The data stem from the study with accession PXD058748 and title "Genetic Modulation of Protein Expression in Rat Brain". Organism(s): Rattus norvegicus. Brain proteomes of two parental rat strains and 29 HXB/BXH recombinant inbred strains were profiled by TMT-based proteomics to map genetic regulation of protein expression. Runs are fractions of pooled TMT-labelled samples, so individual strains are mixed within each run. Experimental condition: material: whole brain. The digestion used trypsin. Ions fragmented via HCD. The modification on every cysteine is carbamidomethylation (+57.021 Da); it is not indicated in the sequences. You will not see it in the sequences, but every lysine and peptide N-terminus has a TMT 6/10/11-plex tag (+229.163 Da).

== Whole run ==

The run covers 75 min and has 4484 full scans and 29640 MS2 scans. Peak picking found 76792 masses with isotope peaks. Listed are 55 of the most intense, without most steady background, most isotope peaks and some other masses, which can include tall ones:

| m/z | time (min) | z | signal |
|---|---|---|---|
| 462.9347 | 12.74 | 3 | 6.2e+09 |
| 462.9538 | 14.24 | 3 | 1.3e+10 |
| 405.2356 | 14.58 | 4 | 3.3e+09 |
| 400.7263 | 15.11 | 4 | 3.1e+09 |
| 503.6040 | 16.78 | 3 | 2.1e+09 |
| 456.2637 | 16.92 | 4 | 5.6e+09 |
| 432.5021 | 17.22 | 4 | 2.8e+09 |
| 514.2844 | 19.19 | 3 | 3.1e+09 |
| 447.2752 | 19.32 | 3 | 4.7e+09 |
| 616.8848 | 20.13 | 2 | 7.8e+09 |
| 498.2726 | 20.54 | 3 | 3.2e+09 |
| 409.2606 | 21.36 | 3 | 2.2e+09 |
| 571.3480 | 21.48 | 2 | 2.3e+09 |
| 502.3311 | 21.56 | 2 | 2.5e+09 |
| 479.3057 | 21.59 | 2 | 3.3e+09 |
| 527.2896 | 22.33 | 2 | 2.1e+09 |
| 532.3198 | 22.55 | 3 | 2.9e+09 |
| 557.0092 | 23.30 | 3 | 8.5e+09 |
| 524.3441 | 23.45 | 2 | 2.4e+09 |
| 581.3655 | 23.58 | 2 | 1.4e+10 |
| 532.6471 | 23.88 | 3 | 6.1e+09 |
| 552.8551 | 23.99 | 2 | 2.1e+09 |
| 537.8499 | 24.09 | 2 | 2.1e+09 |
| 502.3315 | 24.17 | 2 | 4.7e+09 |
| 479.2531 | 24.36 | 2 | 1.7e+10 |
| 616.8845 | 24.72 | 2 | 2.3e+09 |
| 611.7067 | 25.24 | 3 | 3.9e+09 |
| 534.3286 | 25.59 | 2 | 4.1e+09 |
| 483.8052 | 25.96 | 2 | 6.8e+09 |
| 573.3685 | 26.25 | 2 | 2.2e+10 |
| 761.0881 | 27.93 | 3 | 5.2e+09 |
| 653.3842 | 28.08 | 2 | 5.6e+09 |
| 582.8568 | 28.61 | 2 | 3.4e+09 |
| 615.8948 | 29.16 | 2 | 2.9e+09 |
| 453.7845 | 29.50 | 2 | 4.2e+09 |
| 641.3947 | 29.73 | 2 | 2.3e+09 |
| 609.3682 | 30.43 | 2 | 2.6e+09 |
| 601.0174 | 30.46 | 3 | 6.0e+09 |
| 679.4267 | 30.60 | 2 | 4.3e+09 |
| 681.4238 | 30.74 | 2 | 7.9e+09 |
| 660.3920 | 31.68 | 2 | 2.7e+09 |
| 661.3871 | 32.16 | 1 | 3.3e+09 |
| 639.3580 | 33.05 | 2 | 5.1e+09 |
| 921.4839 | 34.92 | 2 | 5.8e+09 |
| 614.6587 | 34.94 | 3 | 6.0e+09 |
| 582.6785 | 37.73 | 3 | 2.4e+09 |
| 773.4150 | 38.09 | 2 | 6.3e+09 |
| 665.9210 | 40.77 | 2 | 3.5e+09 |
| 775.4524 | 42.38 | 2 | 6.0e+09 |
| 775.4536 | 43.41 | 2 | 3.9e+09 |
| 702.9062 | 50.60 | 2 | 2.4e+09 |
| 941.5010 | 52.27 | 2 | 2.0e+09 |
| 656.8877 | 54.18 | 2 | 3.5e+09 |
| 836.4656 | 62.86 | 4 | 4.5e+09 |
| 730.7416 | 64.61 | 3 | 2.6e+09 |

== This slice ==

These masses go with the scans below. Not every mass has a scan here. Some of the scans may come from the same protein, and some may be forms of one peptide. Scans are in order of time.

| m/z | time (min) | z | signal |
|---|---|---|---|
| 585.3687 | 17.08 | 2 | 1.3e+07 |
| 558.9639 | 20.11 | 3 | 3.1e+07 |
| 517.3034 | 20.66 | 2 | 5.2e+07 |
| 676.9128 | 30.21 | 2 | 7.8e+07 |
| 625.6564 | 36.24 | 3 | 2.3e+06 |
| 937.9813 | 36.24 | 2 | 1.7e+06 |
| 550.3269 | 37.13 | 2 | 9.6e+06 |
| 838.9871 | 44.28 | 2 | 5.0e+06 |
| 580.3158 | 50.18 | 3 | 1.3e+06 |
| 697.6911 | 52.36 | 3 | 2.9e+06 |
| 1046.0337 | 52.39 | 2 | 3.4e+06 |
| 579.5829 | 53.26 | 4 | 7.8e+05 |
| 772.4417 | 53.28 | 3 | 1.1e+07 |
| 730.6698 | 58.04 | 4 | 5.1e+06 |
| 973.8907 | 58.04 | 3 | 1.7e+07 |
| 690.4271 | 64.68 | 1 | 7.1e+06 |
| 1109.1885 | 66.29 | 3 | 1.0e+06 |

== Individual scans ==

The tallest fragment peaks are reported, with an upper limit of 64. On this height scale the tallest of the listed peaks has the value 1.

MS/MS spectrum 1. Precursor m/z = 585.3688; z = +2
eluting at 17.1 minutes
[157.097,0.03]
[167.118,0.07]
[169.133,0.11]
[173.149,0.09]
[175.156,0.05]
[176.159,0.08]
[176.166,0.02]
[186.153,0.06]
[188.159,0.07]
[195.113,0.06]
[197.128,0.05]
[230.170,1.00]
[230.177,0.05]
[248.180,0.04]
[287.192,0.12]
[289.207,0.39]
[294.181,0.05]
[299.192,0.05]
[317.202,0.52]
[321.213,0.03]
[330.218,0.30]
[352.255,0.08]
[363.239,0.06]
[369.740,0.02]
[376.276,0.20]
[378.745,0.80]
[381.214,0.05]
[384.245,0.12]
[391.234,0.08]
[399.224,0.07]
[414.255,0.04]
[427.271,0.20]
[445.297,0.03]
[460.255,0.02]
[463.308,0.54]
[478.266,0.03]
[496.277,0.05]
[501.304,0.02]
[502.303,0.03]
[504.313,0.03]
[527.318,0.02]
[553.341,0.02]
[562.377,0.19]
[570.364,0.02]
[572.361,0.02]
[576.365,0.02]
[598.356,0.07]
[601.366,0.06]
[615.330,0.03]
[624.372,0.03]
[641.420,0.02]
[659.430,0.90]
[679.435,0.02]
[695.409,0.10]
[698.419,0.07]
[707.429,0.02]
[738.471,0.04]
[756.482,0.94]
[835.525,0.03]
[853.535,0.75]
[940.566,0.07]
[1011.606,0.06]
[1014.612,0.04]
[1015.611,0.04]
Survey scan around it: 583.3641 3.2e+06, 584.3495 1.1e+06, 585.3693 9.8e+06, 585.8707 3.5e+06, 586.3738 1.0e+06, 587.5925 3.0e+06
Annotation: 230.170: cleaved tag, 756.482: y5, 659.430: y4, 378.745: y5 2+, 853.535: y6, 463.308: y2, 317.202: b1, 289.207: a1, 330.218: y4 2+, 427.271: y6 2+, 376.276: y1, 562.377: y3, 169.133: internal-PV-CO, 391.234: internal-PPPV, 167.118: internal-PP-CO, 195.113: internal-PP, 294.181: internal-PPV, 197.128: internal-PV, 381.214: internal-PPVS, 414.255: b2, 738.471: y5-H2O, 478.266: internal-PPPVS, 445.297: y2-H2O, 835.525: y6-H2O, 321.213: y4-H2O 2+, 707.429: b5, 576.365: precursor-H2O 2+, 641.420: y4-H2O, 679.435: a5, 369.740: y5-H2O 2+
Candidate: SPPPVSK (near certain)

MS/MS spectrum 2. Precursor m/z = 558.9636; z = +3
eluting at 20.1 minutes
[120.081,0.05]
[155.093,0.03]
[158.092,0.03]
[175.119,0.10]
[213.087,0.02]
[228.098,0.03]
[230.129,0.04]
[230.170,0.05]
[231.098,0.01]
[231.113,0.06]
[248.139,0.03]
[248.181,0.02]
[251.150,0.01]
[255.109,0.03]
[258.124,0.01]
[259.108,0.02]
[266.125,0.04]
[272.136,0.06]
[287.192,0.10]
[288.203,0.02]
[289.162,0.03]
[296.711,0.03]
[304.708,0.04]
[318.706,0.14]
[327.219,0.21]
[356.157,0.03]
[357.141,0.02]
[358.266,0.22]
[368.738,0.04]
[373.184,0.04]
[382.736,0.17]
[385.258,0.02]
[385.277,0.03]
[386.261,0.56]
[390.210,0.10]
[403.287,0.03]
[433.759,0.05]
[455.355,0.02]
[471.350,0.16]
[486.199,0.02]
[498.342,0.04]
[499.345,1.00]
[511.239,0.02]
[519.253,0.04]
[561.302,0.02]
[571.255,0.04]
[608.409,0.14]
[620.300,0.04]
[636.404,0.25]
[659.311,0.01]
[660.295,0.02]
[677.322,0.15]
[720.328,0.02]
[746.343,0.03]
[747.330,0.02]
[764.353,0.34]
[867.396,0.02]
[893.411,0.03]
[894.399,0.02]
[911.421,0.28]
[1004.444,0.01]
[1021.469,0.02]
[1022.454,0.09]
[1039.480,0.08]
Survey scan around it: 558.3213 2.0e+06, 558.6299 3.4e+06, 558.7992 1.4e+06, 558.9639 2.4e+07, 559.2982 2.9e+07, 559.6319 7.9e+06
Annotation: 499.345: b3, 386.261: b2, 764.353: y7, 911.421: y8, 636.404: b4, 358.266: a2, 382.736: b5 2+, 471.350: a3, 677.322: y6, 318.706: b4 2+, 608.409: a4, 175.119: y1, 390.210: y3, 287.192: b1, 1022.454: y9-NH3, 1039.480: y9, 272.136: y2-NH3, 120.081: Imm-F, 230.170: cleaved tag, 519.253: y4, 373.184: y3-NH3, 620.300: y5, 266.125: internal-HQ, 158.092: y1-NH3, 893.411: y8-H2O, 746.343: y7-H2O, 289.162: y2, 1021.469: y9-H2O, 213.087: internal-TE-H2O, 747.330: y7-NH3, 894.399: y8-NH3, 511.239: y9-H2O 2+, 660.295: y6-NH3, 251.150: internal-LH, 231.098: internal-TE, 659.311: y6-H2O
Candidate: GVLHQFSGTETNR (near certain)

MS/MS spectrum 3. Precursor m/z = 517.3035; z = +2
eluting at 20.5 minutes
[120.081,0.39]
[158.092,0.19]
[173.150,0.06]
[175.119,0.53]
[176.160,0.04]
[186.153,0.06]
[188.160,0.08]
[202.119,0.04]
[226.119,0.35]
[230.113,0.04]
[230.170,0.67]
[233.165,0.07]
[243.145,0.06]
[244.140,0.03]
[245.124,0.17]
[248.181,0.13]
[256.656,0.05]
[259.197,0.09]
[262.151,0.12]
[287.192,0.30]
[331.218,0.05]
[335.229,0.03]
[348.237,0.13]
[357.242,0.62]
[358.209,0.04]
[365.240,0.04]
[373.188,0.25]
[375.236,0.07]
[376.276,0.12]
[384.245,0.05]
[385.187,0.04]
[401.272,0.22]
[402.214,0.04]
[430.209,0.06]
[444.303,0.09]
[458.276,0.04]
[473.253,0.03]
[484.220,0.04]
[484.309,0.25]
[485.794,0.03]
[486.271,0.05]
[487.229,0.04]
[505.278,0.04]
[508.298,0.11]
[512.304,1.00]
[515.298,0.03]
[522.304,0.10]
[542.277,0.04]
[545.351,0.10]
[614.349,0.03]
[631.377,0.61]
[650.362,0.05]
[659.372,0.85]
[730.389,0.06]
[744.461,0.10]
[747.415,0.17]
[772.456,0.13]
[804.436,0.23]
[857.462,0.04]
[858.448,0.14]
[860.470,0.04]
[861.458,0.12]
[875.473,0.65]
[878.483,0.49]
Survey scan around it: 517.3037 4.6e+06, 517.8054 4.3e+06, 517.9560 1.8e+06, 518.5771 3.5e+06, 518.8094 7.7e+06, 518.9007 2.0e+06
Annotation: 512.304: b3, 659.372: b4, 230.170: cleaved tag, 631.377: a4, 175.119: y1, 120.081: Imm-F, 226.119: internal-PQ, 287.192: b1, 484.309: a3, 373.188: internal-PQF, 158.092: y1-NH3, 245.124: y2-NH3, 747.415: y6, 772.456: b5, 262.151: y2, 508.298: precursor-H2O 2+, 522.304: y4, 744.461: a5, 259.197: a1, 375.236: y3, 730.389: y6-NH3, 650.362: y5, 486.271: internal-PQFI, 384.245: b2, 358.209: y3-NH3, 505.278: y4-NH3, 244.140: y2-H2O
Candidate: GPQFISR (near certain)

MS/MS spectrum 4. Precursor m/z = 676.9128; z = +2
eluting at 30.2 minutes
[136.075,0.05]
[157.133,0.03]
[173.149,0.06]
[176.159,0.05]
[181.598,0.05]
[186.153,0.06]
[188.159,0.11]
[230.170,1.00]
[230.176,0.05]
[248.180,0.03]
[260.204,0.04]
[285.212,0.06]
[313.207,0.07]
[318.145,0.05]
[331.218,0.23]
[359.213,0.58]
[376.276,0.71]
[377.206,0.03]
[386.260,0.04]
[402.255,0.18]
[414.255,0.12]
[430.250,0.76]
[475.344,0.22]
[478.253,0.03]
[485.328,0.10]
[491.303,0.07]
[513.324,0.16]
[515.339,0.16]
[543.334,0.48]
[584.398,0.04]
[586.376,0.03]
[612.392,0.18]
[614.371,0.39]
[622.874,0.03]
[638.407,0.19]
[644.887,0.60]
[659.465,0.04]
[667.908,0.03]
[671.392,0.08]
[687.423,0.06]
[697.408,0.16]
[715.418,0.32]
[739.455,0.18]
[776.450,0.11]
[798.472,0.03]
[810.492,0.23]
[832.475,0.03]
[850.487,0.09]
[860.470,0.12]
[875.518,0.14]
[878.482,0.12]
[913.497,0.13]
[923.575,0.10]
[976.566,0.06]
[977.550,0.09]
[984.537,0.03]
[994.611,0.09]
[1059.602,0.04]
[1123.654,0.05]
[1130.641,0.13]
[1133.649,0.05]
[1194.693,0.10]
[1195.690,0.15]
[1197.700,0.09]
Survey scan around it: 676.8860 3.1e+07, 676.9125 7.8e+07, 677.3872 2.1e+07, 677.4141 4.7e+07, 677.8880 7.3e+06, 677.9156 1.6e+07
Annotation: 230.170: cleaved tag, 430.250: b2, 376.276: y1, 359.213: b1, 543.334: b3, 614.371: b4, 715.418: b5, 331.218: a1, 810.492: y5, 475.344: y2, 638.407: y3, 402.255: a2, 739.455: y4, 515.339: a3, 697.408: b5-H2O, 860.470: b6-H2O, 878.482: b6, 923.575: y6, 850.487: a6, 994.611: y7, 977.550: b7, 687.423: a5, 136.075: Imm-Y, 586.376: a4, 667.908: precursor-H2O 2+
Candidate: EAIATYVK (near certain)

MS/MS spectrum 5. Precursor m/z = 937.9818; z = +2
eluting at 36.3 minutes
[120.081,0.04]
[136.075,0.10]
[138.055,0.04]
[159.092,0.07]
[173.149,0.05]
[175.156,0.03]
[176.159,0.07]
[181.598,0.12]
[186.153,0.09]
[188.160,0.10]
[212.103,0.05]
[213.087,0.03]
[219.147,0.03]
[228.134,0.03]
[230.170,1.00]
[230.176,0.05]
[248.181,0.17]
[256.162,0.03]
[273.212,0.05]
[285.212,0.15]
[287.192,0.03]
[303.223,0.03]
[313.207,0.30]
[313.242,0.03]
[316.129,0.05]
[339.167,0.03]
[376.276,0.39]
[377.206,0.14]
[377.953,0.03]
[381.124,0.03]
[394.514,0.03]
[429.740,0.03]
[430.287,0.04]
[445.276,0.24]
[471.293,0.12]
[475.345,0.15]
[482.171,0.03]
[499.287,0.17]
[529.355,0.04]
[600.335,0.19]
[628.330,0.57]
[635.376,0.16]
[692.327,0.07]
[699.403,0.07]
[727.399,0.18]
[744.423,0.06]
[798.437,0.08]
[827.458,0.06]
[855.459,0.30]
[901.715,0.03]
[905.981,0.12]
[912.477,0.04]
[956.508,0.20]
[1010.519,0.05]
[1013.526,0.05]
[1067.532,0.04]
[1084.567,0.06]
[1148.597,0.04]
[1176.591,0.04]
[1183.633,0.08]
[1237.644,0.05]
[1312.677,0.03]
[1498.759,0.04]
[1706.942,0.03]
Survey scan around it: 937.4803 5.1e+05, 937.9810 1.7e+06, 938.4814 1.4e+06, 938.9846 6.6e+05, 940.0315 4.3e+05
Annotation: 230.170: cleaved tag, 628.330: b3-CH4SO, 376.276: y1, 855.459: y5, 956.508: y6, 727.399: b4-CH4SO, 499.287: b2-CH4SO, 635.376: y3, 475.345: y2, 377.206: b1, 905.981: precursor-CH4SO 2+, 136.075: Imm-Y, 798.437: y4, 1183.633: y8, 159.092: Imm-W, 692.327: b3, 1084.567: y7, 1013.526: b7-CH4SO, 1498.759: y10, 1176.591: b8-CH4SO, 1067.532: y7-NH3, 1312.677: y9, 381.124: internal-GYC, 482.171: internal-TGYC
Candidate: M[+15.9949]WEVQTGYCVK (near certain)

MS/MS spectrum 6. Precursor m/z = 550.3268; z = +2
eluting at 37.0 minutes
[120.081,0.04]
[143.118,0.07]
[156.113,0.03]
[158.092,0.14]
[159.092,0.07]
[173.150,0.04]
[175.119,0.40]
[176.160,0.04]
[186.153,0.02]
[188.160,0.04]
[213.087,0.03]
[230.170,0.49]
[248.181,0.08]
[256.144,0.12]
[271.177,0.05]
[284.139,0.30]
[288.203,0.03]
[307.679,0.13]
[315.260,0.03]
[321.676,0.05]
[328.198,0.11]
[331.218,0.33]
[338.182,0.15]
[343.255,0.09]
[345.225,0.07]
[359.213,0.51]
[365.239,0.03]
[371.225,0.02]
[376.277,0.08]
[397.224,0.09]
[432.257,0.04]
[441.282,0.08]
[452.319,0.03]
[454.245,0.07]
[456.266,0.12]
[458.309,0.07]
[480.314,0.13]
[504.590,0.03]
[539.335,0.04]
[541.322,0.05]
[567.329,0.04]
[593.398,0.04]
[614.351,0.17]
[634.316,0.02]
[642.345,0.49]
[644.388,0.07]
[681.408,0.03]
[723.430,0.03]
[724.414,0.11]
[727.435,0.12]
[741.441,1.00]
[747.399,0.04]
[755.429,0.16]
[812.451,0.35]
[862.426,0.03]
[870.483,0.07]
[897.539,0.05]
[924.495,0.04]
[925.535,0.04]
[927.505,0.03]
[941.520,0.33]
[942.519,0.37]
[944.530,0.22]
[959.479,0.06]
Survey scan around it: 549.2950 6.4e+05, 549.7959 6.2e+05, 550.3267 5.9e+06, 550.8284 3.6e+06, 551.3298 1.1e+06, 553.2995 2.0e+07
Annotation: 741.441: y6, 359.213: b1, 642.345: b3, 230.170: cleaved tag, 175.119: y1, 812.451: b5, 331.218: a1, 284.139: internal-PW, 614.351: a3, 755.429: b4, 158.092: y1-NH3, 256.144: internal-PW-CO, 456.266: b2, 727.435: a4, 328.198: y3-NH3, 724.414: y6-NH3, 397.224: internal-PWI, 441.282: y4-NH3, 454.245: internal-PWIG, 159.092: Imm-W, 458.309: y4, 345.225: y3, 644.388: y5, 271.177: y2-NH3, 897.539: a6, 541.322: precursor-H2O 2+, 925.535: b6, 567.329: internal-PWIGL, 288.203: y2, 371.225: y6 2+
Candidate: EPWIGLR (near certain)

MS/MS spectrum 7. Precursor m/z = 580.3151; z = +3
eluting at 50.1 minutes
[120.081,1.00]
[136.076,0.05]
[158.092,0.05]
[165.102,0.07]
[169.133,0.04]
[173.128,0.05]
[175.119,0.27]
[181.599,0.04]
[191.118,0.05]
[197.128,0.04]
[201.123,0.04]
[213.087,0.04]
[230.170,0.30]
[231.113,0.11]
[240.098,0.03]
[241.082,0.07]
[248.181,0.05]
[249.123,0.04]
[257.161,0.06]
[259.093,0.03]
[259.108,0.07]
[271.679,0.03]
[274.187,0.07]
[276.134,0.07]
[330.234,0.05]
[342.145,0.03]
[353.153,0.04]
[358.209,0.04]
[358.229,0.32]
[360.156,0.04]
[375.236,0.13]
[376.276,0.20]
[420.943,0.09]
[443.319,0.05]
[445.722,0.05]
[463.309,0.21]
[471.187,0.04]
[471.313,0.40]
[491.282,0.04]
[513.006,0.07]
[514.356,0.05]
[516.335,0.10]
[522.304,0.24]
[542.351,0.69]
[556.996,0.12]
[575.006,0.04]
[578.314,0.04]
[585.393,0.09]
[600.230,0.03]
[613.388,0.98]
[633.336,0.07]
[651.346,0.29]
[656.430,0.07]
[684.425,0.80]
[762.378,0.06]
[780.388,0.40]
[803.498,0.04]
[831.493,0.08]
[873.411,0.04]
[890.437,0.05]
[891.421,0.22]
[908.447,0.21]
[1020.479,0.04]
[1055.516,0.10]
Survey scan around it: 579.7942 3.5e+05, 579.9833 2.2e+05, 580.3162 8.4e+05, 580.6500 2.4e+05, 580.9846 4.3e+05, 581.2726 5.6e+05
Annotation: 120.081: Imm-F, 613.388: b4, 684.425: b5, 542.351: b3, 780.388: y6, 471.313: b2, 358.229: b1, 230.170: cleaved tag, 651.346: y5, 175.119: y1, 522.304: y4, 891.421: y7-NH3, 908.447: y7, 375.236: y3, 231.113: internal-FT-H2O, 1055.516: y8, 585.393: a4, 831.493: b6, 276.134: internal-FQ, 241.082: internal-EE-H2O, 656.430: a5, 633.336: y5-H2O, 274.187: y2, 257.161: y2-NH3, 762.378: y6-H2O, 514.356: a3, 330.234: a1, 158.092: y1-NH3, 445.722: y7-H2O 2+, 173.128: internal-TV-CO, 890.437: y7-H2O, 443.319: a2, 803.498: a6, 358.209: y3-NH3, 249.123: internal-FT, 201.123: internal-TV, 259.093: internal-EE
Candidate: QLAAAFQEEFTVR (near certain)

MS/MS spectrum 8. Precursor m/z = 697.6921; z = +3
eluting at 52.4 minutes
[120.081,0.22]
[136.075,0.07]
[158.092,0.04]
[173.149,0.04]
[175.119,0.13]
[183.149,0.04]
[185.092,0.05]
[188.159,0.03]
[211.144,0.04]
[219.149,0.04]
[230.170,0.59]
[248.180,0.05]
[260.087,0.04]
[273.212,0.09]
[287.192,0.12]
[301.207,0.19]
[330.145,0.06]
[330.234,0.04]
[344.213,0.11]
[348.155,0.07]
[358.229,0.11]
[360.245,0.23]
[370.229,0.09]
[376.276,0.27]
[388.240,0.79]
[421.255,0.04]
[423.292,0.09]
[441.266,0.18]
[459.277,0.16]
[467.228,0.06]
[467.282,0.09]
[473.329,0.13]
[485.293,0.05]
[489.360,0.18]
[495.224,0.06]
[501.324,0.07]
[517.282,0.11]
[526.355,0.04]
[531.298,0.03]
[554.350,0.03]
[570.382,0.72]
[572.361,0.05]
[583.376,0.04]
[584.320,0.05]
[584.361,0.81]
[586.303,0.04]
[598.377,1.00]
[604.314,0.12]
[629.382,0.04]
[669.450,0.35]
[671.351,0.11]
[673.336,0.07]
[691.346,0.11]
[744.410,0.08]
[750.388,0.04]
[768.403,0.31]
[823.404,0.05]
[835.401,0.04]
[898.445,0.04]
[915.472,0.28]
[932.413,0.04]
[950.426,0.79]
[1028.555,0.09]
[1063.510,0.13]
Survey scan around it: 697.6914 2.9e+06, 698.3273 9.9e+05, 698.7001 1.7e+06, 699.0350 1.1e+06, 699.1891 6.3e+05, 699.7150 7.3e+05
Annotation: 388.240: b2, 950.426: b8, 230.170: cleaved tag, 768.403: y6, 915.472: y7, 360.245: a2, 120.081: Imm-F, 301.207: b1, 175.119: y1, 1063.510: b9, 604.314: b4, 517.282: b3, 671.351: y5, 691.346: b5, 1028.555: y8, 273.212: a1, 370.229: b2-H2O, 348.155: internal-PSY, 136.075: Imm-Y, 673.336: b5-H2O, 330.145: internal-PSY-H2O, 495.224: internal-FPSY, 584.320: y4, 185.092: internal-PS, 260.087: internal-SGD, 932.413: b8-H2O, 421.255: y3, 750.388: y6-H2O, 158.092: y1-NH3, 898.445: y7-NH3, 586.303: b4-H2O, 835.401: b7
Candidate: ASESSSGDLIFPSYFVR (near certain)

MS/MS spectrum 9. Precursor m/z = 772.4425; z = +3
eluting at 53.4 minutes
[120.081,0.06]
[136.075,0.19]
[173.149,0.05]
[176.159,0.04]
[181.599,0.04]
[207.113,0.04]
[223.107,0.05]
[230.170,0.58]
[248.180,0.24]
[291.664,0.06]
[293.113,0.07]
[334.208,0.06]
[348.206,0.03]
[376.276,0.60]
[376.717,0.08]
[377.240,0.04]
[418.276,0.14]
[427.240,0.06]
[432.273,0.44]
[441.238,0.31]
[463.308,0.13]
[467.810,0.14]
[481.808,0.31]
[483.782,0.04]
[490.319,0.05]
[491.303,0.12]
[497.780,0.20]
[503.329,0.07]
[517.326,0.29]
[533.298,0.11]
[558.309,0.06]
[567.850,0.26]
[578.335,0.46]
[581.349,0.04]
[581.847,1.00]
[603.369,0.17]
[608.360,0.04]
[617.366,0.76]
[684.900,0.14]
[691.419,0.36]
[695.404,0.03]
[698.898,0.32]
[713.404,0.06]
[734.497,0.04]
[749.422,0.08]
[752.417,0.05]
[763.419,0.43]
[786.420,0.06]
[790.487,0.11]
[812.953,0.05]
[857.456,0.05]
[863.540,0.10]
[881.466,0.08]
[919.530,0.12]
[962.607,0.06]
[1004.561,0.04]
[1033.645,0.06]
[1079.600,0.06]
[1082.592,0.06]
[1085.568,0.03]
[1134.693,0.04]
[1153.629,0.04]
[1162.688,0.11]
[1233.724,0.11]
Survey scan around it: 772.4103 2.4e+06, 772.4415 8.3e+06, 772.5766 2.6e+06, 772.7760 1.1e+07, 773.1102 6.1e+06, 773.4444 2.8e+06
Annotation: 581.847: b6 2+, 617.366: b7 2+, 376.276: y1, 230.170: cleaved tag, 578.335: y3, 432.273: b3 2+, 763.419: b9 2+, 691.419: y4, 698.898: b8 2+, 481.808: b4 2+, 517.326: b5 2+, 136.075: Imm-Y, 491.303: y2, 919.530: y6, 1233.724: b7, 790.487: y5, 1162.688: b6, 863.540: b3, 293.113: internal-YE, 120.081: Imm-F, 1082.592: y7, 962.607: b4, 1033.645: b5, 812.953: b10 2+, 377.240: b1, 1134.693: a6, 608.360: b7-H2O 2+, 734.497: b2, 1153.629: y8
Candidate: FKEVAEAYEVLSDK (near certain)

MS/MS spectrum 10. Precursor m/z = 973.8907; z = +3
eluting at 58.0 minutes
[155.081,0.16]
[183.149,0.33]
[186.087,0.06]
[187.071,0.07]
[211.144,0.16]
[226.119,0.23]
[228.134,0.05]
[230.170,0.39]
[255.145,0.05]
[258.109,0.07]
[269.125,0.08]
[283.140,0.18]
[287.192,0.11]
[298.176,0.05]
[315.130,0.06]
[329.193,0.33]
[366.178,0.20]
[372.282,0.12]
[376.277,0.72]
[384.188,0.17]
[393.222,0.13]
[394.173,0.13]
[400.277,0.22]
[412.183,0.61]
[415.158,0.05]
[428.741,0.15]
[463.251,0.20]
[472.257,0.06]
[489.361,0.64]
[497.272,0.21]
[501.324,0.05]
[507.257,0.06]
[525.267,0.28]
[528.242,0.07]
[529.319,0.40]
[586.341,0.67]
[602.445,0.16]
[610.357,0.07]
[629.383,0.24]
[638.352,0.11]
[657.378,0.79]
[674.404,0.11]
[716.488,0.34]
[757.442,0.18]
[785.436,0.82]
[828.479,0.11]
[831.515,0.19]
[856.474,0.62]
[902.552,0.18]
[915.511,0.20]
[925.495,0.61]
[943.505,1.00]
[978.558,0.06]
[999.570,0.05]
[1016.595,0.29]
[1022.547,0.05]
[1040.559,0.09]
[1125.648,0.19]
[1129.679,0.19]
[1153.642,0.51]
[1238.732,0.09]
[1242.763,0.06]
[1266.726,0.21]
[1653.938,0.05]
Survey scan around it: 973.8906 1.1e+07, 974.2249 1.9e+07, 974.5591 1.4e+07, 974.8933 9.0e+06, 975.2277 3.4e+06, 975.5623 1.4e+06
Annotation: 943.505: b8, 785.436: b6, 657.378: b5, 376.277: y1, 586.341: b4, 489.361: y2, 856.474: b7, 412.183: internal-PGAGE, 925.495: b8-H2O, 1153.642: b10, 529.319: b3, 230.170: cleaved tag, 716.488: y4, 183.149: internal-PL-CO, 1016.595: y7, 525.267: internal-PGAGEI, 629.383: a5, 226.119: internal-PGA, 400.277: b2, 1266.726: b11, 915.511: a8, 1129.679: y8, 1125.648: a10, 831.515: y5, 902.552: y6, 757.442: a6, 283.140: internal-PGAG, 384.188: internal-QASP, 155.081: internal-PG, 211.144: internal-PL, 602.445: y3, 372.282: a2, 287.192: b1, 828.479: a7, 1238.732: a11, 1040.559: b9, 187.071: internal-EG, 258.109: internal-EGA, 186.087: internal-NA, 1242.763: y9, 315.130: internal-GAGE, 999.570: y7-NH3, 298.176: internal-SPL, 1022.547: b9-H2O, 1653.938: y14, 228.134: internal-IN, 415.158: internal-NADN, 501.324: a3
Candidate: GIEGAQASPLIPGAGEIINADNIIK (near certain)

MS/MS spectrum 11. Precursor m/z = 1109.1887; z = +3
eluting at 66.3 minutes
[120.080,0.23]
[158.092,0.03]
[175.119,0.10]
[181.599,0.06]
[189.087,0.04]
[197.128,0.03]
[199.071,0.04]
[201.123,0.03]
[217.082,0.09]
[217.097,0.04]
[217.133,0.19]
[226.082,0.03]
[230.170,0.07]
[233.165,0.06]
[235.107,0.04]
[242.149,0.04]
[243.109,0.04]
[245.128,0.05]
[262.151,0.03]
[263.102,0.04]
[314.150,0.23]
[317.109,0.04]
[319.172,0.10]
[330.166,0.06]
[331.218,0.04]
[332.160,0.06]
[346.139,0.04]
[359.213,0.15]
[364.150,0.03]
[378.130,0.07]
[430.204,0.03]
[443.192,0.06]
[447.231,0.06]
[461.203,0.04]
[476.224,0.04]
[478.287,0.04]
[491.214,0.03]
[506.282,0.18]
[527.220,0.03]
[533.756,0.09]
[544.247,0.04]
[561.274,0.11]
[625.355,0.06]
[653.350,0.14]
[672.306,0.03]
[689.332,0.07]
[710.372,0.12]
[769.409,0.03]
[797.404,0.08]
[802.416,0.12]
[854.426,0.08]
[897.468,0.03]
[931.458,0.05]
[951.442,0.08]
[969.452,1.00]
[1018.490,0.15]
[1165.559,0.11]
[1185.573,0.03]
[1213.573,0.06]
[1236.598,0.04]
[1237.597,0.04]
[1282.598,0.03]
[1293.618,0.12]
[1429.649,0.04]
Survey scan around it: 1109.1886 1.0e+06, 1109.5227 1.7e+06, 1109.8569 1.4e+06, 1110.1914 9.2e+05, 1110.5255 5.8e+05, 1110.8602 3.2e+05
Annotation: 969.452: b7, 314.150: internal-PFS-H2O, 120.080: Imm-F, 506.282: b2, 359.213: b1, 1018.490: y9, 653.350: b3, 802.416: y7, 710.372: b4, 1293.618: y12, 1165.559: y10, 561.274: y5, 175.119: y1, 319.172: y3, 217.082: internal-SE, 797.404: b5, 854.426: b6, 951.442: b7-H2O, 378.130: internal-FDD, 689.332: y6, 230.170: cleaved tag, 447.231: y4, 332.160: internal-PFS, 1213.573: b9, 330.166: internal-SEL, 625.355: a3, 245.128: y2-NH3, 931.458: y8, 1237.597: y11 M+1, 199.071: internal-SE-H2O, 478.287: a2, 1429.649: b11, 461.203: internal-PFSE, 189.087: internal-SE-CO, 235.107: internal-FS, 1236.598: y11, 544.247: y5-NH3, 317.109: internal-GSGD, 346.139: internal-FSE-H2O, 243.109: internal-QN, 242.149: internal-LQ, 263.102: internal-FD, 217.097: internal-FS-H2O, 331.218: a1, 158.092: y1-NH3, 262.151: y2, 769.409: a5, 672.306: y6-NH3, 430.204: y4-NH3, 364.150: internal-FSE, 1185.573: a9, 1282.598: b10-H2O, 491.214: internal-LFDD
Candidate: EFFGSGDPFSELFDDLGAFSELQNQGSR (near certain)

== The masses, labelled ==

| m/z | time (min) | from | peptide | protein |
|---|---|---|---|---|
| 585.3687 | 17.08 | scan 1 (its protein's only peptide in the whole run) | SPPPVSK | Srsf2 (rests on one peptide) |
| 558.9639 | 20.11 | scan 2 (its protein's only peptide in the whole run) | GVLHQFSGTETNR | Ak4 (rests on one peptide) |
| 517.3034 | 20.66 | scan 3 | GPQFISR | Vtn |
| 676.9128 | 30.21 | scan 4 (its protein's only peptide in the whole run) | EAIATYVK | Sco1 (rests on one peptide) |
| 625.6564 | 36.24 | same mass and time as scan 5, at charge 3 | M[+15.9949]WEVQTGYCVK | Pafah1b1 |
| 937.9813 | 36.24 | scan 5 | M[+15.9949]WEVQTGYCVK | Pafah1b1 |
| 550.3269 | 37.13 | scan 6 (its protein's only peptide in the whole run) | EPWIGLR | Clec2l (rests on one peptide) |
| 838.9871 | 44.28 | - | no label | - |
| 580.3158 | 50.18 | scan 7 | QLAAAFQEEFTVR | Fxr2 |
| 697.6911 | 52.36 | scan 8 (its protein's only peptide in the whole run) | ASESSSGDLIFPSYFVR | Vps13d (rests on one peptide) |
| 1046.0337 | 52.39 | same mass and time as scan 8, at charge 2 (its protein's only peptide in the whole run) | ASESSSGDLIFPSYFVR | Vps13d (rests on one peptide) |
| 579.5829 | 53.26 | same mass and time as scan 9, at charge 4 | FKEVAEAYEVLSDK | Dnajb2 |
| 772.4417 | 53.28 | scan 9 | FKEVAEAYEVLSDK | Dnajb2 |
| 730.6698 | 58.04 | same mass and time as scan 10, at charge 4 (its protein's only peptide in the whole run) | GIEGAQASPLIPGAGEIINADNIIK | Abcd3 (rests on one peptide) |
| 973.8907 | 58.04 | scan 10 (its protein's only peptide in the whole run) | GIEGAQASPLIPGAGEIINADNIIK | Abcd3 (rests on one peptide) |
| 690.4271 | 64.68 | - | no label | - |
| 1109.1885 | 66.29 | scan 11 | EFFGSGDPFSELFDDLGAFSELQNQGSR | Dnajb2 |

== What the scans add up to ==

- Scans 9 and 11: 2 peptides of DnaJ heat shock protein family (Hsp40) member B2 (Dnajb2, A0A8I6A3U5). These scans cover residues 46-59 and 105-132 of its 324 residues.